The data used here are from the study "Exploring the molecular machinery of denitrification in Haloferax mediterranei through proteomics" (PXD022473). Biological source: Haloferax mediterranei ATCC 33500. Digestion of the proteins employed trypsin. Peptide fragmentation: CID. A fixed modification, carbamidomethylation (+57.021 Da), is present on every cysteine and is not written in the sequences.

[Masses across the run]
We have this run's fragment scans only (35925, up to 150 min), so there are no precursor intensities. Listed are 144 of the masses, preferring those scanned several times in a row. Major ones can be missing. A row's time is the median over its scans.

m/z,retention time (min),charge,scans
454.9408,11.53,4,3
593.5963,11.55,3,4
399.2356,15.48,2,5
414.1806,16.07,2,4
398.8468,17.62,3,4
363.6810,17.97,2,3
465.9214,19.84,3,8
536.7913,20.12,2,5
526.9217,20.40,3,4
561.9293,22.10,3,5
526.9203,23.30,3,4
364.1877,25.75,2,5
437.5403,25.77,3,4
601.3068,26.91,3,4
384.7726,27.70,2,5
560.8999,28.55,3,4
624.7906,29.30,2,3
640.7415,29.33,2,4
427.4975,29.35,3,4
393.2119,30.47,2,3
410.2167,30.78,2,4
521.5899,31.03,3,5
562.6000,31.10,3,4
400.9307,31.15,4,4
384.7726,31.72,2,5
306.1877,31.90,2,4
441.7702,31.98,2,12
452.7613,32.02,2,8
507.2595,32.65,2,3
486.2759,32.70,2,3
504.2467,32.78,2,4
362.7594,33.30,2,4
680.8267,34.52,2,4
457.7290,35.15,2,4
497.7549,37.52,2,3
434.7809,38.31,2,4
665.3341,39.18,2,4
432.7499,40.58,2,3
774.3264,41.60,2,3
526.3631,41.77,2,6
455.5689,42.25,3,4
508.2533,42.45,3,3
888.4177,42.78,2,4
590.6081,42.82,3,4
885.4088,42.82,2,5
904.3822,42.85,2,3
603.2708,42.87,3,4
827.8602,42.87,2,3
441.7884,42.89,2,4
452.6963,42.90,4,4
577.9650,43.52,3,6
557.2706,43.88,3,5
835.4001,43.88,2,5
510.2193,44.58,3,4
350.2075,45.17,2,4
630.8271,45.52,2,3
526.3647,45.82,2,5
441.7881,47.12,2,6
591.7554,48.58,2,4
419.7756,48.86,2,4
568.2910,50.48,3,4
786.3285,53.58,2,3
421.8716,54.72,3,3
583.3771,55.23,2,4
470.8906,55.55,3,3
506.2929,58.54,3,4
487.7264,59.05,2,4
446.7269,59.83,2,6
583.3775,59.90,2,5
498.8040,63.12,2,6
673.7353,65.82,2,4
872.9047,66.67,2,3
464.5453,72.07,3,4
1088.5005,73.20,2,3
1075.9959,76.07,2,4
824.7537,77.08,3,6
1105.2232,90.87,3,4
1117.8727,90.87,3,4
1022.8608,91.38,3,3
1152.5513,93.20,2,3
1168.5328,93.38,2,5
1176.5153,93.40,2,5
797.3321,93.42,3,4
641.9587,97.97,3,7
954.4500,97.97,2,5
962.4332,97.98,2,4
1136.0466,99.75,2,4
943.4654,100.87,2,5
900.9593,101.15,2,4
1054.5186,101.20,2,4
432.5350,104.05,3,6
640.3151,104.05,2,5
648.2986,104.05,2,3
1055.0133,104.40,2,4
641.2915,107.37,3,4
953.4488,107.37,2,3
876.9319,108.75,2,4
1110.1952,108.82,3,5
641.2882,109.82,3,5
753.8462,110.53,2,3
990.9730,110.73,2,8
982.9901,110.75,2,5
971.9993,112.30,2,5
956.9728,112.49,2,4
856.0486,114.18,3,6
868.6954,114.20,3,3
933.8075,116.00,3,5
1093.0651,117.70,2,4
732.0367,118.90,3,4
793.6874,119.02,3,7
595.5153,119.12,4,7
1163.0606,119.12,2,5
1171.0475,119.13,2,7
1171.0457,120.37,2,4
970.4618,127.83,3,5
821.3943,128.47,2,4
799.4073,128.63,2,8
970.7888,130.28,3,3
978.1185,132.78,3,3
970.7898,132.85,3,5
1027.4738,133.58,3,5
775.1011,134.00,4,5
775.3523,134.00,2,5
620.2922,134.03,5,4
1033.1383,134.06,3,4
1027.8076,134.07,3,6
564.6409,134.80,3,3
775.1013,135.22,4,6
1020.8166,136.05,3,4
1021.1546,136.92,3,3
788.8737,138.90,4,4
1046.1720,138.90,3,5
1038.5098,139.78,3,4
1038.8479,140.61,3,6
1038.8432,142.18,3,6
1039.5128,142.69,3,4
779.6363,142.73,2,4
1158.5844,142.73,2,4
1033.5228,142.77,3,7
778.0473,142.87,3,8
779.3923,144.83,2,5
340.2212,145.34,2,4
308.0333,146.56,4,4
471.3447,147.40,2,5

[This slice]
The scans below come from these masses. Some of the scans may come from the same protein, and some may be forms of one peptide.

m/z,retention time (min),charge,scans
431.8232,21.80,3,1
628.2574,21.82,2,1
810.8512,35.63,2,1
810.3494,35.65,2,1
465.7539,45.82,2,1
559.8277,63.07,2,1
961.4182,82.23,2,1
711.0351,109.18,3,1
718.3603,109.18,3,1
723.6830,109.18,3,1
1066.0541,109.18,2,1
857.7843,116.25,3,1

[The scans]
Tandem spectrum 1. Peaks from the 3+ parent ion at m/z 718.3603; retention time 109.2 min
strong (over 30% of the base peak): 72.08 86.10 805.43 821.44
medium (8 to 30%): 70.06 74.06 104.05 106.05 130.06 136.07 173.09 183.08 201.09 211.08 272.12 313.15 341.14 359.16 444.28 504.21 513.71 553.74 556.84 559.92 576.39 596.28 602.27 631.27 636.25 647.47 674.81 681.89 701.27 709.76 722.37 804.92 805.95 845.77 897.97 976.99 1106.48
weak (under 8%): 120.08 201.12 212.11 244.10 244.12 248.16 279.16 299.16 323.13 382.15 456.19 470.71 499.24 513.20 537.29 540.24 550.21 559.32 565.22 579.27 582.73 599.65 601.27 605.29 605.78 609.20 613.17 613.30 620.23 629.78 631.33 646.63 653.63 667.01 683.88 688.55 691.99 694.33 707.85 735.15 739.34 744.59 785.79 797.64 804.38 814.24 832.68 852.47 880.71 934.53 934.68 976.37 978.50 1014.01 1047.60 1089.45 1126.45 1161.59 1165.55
Suggested sequence: no peptide assigned

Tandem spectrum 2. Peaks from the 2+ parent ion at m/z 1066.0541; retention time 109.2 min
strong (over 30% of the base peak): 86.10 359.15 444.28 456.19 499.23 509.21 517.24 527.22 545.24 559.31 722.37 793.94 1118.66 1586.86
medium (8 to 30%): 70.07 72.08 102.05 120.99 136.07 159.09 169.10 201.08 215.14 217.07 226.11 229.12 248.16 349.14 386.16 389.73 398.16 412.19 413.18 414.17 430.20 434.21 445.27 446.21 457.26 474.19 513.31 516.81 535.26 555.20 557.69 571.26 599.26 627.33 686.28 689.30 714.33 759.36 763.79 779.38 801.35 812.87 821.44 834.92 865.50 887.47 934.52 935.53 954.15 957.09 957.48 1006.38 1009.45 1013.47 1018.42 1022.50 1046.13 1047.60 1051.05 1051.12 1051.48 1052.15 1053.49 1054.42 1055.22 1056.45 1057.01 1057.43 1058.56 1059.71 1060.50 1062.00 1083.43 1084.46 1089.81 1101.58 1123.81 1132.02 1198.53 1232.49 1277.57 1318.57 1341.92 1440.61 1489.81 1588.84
Suggested sequence: EAASWPAGGWALLVYDPVTK [very high]
Source protein: Superoxide dismutase (sodA, I3RA82)
Identified fragments: immonium P 70.07; immonium V 72.08; immonium L/I 86.10; immonium Y 136.07; immonium W 159.09; b2 201.08; y2 248.16; b4 359.15; y4 444.28; a5 517.24; b5-H2O 527.22; b5 545.24; y5 559.31; y6 722.37; y15²⁺ 793.94; y7 821.44; y8 934.52; y18-NH3²⁺ 957.48; b10 1013.47; y9 1047.60; y10 1118.66; y14 1489.81; y15 1586.86

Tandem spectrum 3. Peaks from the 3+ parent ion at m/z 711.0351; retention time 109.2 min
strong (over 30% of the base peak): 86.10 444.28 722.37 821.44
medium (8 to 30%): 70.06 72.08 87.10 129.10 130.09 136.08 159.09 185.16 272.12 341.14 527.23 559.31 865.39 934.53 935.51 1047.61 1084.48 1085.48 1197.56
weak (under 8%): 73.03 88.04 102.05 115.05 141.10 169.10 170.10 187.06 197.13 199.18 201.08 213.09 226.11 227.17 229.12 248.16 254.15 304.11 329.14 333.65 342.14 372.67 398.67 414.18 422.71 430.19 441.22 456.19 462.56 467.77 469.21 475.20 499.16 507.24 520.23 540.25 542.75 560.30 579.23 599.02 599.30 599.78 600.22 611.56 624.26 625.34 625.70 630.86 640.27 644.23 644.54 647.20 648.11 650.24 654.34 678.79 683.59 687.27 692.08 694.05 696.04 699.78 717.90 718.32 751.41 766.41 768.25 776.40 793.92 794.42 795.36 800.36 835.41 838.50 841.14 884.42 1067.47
Same neutral mass as scan 2, at another charge and at about the same time. Recurring here: that scan's y2, y4, y5, y6, y7, y8, y9 and y15²⁺.
Suggested sequence: EAASWPAGGWALLVYDPVTK [very high]
Source protein: Superoxide dismutase (sodA, I3RA82)
Identified fragments: immonium P 70.06; immonium V 72.08; immonium L/I 86.10; immonium L/I+i 87.10; internal GG 115.05; y1-NH3 130.09; immonium Y 136.08; immonium W 159.09; internal PA 169.10; internal PV 197.13; b2 201.08; internal DP 213.09; internal LL 227.17; y2 248.16; b3 272.12; b4-H2O 341.14; y4 444.28; y8²⁺ 467.77; b5-H2O 527.23; internal PAGGWA 540.25; y5 559.31; y6 722.37; y15²⁺ 793.92; y15²⁺+i 794.42; y7 821.44; y8 934.53; y9 1047.61; b11 1084.48; b11+i 1085.48; b12 1197.56

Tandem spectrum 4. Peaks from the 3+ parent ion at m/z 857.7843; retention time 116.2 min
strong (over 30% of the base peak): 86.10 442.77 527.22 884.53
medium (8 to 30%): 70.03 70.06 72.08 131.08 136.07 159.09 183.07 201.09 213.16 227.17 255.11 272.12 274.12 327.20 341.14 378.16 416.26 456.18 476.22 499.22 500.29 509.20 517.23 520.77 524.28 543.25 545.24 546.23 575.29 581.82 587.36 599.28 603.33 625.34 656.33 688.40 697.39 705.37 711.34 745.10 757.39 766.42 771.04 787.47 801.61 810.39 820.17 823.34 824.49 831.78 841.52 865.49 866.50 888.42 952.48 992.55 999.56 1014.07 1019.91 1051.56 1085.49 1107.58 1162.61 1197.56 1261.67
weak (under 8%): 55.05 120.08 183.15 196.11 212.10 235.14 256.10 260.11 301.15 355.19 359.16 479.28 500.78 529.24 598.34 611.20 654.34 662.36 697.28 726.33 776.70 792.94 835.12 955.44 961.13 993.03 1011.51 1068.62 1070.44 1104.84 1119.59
Relative to scan 2, this peptide measures about 440.24 Da heavier. Shared peaks include scan 2's b2, b4 and b5. Shifted by that mass: that scan's y2 to 688.40 (y5 here), y4 to 884.53 (y7 here), y5 to 999.56 (y8 here), y6 to 1162.61 (y9 here), y7 to 1261.67 (y10 here).
Suggested sequence: EAASWPAGGWALLVYDPVTK(+43.01)QLR [high]
Source protein: Superoxide dismutase (sodA, I3RA82)
Identified fragments: immonium P 70.06; immonium V 72.08; immonium L/I 86.10; immonium Y 136.07; immonium W 159.09; b2-H2O 183.07; b2 201.09; internal LV 213.16; internal LL 227.17; b3 272.12; internal SW 274.12; b4-H2O 341.14; b4 359.16; y3 416.26; y7²⁺ 442.77; y8²⁺ 500.29; b5-H2O 527.22; b5 545.24; y9²⁺ 581.82; y4 587.36; y5 688.40; y6 787.47; y7-H2O 866.50; y7 884.53; y8 999.56; y18²⁺ 1014.07; y9 1162.61; b12 1197.56; y10 1261.67

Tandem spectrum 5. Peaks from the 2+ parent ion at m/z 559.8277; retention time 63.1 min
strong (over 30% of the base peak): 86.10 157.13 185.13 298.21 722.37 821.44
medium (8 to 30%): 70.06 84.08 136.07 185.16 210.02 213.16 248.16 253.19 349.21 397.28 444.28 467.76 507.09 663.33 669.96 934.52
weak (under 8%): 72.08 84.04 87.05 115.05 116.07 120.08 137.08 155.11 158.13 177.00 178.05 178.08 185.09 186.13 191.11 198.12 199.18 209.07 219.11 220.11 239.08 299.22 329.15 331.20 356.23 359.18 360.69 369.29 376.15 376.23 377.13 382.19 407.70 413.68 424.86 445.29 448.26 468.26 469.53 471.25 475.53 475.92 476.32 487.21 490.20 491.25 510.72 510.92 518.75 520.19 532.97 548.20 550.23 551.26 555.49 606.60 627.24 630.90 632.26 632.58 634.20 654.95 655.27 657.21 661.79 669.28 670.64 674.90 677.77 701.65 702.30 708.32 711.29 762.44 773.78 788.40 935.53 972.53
Against scan 3, the neutral mass is about 1012.44 Da lighter. Recurring here: that scan's y2, y4, y6, y7, y8 and y8²⁺.
Suggested sequence: ALLVYDPVTK [very high]
Source protein: Superoxide dismutase (sodA, I3RA82)
Identified fragments: immonium P 70.06; immonium V 72.08; immonium K-NH3 84.08; immonium L/I 86.10; immonium Y 136.07; a2 157.13; b2 185.13; internal LV-CO 185.16; internal LV 213.16; y2 248.16; b3 298.21; internal YDP 376.15; b4 397.28; y4 444.28; y8²⁺ 467.76; y6 722.37; y7 821.44; y8 934.52; b9 972.53

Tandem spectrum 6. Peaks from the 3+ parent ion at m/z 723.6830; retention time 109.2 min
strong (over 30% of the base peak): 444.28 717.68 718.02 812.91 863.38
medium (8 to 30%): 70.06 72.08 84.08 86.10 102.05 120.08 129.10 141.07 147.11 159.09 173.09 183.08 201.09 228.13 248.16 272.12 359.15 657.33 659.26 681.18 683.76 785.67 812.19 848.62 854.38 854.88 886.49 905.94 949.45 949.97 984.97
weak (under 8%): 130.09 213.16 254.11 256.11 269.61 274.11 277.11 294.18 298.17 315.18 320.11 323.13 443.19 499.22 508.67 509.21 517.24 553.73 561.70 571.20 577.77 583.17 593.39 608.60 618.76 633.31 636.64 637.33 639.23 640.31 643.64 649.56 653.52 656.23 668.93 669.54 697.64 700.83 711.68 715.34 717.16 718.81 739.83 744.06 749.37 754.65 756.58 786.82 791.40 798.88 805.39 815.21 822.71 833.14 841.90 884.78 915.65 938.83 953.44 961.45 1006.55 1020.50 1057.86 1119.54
Suggested sequence: EAASWPAGGWALLVYDPVTK + a calcium ion in place of two protons (+37.947 Da) (site open) [low]
Source protein: Superoxide dismutase (sodA, I3RA82), if the peptide is right
Identified fragments: immonium P 70.06; immonium V 72.08; immonium K-NH3 84.08; immonium L/I 86.10; a1 102.05; y1-H2O 129.10; y1-NH3 130.09; y1 147.11; immonium W 159.09; a2 173.09; b2-H2O 183.08; b2 201.09; y2 248.16; b3-H2O 254.11; b3 272.12; b4 359.15; y4 444.28; y17³⁺ 633.31; prec-H2O³⁺ 717.68; prec-NH3³⁺ 718.02; y15²⁺ 812.91; y16²⁺ 905.94; y17²⁺ 949.45; y18²⁺ 984.97; y19²⁺ 1020.50

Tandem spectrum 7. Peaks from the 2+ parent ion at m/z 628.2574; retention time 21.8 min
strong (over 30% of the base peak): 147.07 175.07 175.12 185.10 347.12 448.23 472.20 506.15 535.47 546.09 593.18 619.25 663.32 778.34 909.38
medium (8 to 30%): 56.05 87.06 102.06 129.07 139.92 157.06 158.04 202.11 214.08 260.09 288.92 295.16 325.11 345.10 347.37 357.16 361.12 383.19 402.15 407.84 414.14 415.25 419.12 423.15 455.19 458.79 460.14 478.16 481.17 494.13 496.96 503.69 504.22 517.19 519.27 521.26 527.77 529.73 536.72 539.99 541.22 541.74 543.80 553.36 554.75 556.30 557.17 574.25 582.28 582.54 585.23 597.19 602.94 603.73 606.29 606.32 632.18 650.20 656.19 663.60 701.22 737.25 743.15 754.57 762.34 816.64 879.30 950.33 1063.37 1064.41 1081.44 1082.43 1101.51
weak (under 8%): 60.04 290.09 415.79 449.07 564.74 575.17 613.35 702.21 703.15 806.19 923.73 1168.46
Suggested sequence: SSGDMDGSAAAMR [very high]
Source protein: Superoxide dismutase (sodA, I3RA82)
Identified fragments: a1 60.04; a2 147.07; b2-H2O 157.06; b2 175.07; y1 175.12; b3-H2O 214.08; internal SGD 260.09; b4 347.12; internal GDMD 419.12; y4 448.23; y9²⁺ 455.19; b5-H2O 460.14; b5 478.16; y5 519.27; y11²⁺ 541.22; b6-H2O 575.17; b6 593.18; y6 606.29; prec-H2O²⁺ 619.25; b7-H2O 632.18; b7 650.20; y7 663.32; b8 737.25; y8 778.34; b10 879.30; y9 909.38; b11 950.33; b12-H2O 1063.37; y11-NH3 1064.41; y11 1081.44; y12 1168.46

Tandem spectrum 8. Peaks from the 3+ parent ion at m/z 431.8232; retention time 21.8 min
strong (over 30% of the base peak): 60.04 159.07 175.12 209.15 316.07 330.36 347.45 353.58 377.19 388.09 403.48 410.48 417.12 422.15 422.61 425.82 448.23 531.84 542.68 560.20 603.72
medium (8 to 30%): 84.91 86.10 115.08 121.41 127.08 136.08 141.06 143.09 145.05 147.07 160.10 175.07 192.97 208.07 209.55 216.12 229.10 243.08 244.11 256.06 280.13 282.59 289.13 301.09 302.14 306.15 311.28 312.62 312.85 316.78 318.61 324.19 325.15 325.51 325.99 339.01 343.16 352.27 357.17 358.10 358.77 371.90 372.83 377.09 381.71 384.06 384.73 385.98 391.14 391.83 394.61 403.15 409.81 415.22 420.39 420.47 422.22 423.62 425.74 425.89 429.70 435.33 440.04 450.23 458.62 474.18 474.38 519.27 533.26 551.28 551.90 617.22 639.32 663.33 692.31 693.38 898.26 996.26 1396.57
Compared with scan 7, the neutral mass is about 37.95 Da heavier. Recurring here: that scan's b2, y1, y4, y5 and y7. Moved by the same mass, divided by the ion's charge: that scan's y9²⁺ to 474.18, y11²⁺ to 560.20.
Suggested sequence: SSGDMDGSAAAMR, carrying a calcium ion in place of two protons (+37.947 Da) at an undetermined site [high]
Source protein: Superoxide dismutase (sodA, I3RA82)
Identified fragments: a2 147.07; b2 175.07; y1 175.12; y2-NH3 289.13; y2 306.15; y3 377.19; prec-H2O³⁺ 425.82; y4 448.23; y9²⁺ 474.18; y5 519.27; y11²⁺ 560.20; y12²⁺ 603.72; y7 663.33

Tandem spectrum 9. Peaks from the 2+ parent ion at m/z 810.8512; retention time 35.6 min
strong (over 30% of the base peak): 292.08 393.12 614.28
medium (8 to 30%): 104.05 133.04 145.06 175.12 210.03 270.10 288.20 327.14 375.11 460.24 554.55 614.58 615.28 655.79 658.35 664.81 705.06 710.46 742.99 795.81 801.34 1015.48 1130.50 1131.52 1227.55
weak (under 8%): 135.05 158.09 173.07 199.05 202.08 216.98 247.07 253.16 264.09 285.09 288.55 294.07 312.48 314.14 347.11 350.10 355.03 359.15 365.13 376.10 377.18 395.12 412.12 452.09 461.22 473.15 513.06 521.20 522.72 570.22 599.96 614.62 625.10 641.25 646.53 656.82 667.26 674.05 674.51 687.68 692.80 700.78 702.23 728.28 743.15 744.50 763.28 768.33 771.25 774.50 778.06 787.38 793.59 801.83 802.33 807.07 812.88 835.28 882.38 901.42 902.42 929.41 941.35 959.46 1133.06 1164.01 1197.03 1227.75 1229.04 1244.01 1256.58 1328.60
Suggested sequence: CMTPN(+0.98)GGGGEPTGDLR at M+1 [high]
Source protein: Superoxide dismutase (sodA, I3RA82)
Identified fragments: immonium M 104.05; a1 133.04; y1-NH3 158.09; y1 175.12; internal PN(+0.98)G 270.10; y2 288.20; b2 292.08; a3 365.13; b3-H2O 375.11; b3 393.12; y4 460.24; y13²⁺ 614.28; y14-H2O²⁺ 655.79; y6 658.35; y14²⁺ 664.81; b7-NH3 702.23; prec-H2O²⁺ 801.34; prec-NH3²⁺ 801.83; prec-NH3²⁺+i 802.33; y9 901.42; y9+i 902.42; y11 1015.48; y12 1130.50; y13 1227.55; y14 1328.60

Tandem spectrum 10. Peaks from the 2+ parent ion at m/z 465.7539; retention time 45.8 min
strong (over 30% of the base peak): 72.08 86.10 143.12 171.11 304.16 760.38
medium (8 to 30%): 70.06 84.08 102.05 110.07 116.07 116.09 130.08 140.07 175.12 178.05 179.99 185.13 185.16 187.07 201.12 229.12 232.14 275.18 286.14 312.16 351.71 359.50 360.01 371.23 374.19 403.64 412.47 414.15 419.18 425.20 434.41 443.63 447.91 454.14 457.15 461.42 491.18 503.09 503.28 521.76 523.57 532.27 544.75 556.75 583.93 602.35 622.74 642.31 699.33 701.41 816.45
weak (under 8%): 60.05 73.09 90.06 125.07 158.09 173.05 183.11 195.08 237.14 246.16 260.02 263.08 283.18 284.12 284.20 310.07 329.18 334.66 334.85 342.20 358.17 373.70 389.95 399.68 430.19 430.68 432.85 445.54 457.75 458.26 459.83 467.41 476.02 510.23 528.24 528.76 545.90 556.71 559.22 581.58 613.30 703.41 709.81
Suggested sequence: AVDLLDER [high]
Source protein: NOP58 family protein (sik1, I3R5F8)
Identified fragments: immonium V 72.08; immonium V+i 73.09; immonium L/I 86.10; immonium E 102.05; a2 143.12; b2 171.11; y1 175.12; b3 286.14; y2 304.16; y3 419.18; y4 532.27; y6 760.38

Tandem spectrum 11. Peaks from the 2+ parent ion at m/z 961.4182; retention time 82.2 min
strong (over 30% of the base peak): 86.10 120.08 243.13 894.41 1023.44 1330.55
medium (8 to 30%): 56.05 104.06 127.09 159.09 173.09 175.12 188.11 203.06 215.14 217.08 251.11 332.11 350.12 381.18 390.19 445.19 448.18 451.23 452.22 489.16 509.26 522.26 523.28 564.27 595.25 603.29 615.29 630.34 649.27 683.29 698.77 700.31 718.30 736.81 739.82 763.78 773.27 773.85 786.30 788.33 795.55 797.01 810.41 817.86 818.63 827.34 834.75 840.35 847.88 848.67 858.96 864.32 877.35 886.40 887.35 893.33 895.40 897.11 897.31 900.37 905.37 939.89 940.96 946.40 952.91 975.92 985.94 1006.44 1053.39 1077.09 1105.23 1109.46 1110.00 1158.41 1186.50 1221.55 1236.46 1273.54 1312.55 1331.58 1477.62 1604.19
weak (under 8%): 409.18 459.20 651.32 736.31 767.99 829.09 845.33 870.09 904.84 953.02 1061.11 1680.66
Suggested sequence: IESDFGSYEGWEAEFR [very high]
Source protein: Superoxide dismutase (sodA, I3RA82)
Identified fragments: immonium L/I 86.10; immonium F 120.08; immonium W 159.09; y1 175.12; a2 215.14; internal ES 217.08; b2 243.13; b4 445.19; y3 451.23; y4 522.26; b6 649.27; y5 651.32; b7-H2O 718.30; b7 736.31; y13-NH3²⁺ 788.33; y14²⁺ 840.35; y7 894.41; prec-NH3²⁺ 952.91; y8-NH3 1006.44; y8 1023.44; y9 1186.50; y10 1273.54; y11-H2O 1312.55; y11 1330.55; y12 1477.62

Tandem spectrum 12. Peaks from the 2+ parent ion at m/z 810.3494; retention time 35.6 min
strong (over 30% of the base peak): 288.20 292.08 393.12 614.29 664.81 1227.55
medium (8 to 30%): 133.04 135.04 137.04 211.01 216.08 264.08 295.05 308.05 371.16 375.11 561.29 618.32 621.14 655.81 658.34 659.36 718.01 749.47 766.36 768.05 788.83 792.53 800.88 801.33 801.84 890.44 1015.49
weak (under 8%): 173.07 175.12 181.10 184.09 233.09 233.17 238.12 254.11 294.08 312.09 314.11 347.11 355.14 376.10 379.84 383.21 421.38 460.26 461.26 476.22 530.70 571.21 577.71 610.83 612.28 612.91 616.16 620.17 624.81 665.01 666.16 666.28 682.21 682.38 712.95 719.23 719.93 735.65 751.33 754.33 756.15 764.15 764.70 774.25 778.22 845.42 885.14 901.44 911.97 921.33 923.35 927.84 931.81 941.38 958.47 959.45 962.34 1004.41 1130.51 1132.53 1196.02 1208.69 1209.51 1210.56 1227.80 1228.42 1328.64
Suggested sequence: CMTPN(+0.98)GGGGEPTGDLR [very high]
Source protein: Superoxide dismutase (sodA, I3RA82)
Identified fragments: a1 133.04; y1 175.12; a2 264.08; y2 288.20; b2 292.08; internal TPN(+0.98)G 371.16; b3-H2O 375.11; b3 393.12; y5 561.29; y13²⁺ 614.29; y14-H2O²⁺ 655.81; y6 658.34; y14²⁺ 664.81; prec-H2O²⁺ 801.33; prec-NH3²⁺ 801.84; y9 901.44; y10 958.47; b10 962.34; y11 1015.49; y12 1130.51; y13-NH3 1210.56; y13 1227.55

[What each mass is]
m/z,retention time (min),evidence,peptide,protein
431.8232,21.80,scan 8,SSGDMDGSAAAMR with a calcium ion in place of two protons (+37.947 Da) (unlocalised),sodA
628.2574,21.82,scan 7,SSGDMDGSAAAMR,sodA
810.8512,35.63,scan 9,CMTPN(+0.98)GGGGEPTGDLR at M+1,sodA
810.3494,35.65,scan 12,CMTPN(+0.98)GGGGEPTGDLR,sodA
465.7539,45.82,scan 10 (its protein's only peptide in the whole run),AVDLLDER,sik1 (rests on one peptide)
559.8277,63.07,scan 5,ALLVYDPVTK,sodA
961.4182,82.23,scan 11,IESDFGSYEGWEAEFR,sodA
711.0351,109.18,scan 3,EAASWPAGGWALLVYDPVTK,sodA
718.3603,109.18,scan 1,unknown,-
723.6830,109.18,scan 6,EAASWPAGGWALLVYDPVTK with a calcium ion in place of two protons (+37.947 Da); the site is not settled (only a guess),"sodA, if the peptide is right"
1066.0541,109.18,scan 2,EAASWPAGGWALLVYDPVTK,sodA
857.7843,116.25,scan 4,EAASWPAGGWALLVYDPVTK(+43.01)QLR,sodA

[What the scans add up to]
- Scans 2, 3, 4, 5, 7, 8, 9, 11 and 12: 6 peptides of Superoxide dismutase (sodA, I3RA82). These scans cover residues 55-67, 85-100 and 103-141 of its 206 residues. Scan 6 may belong here too.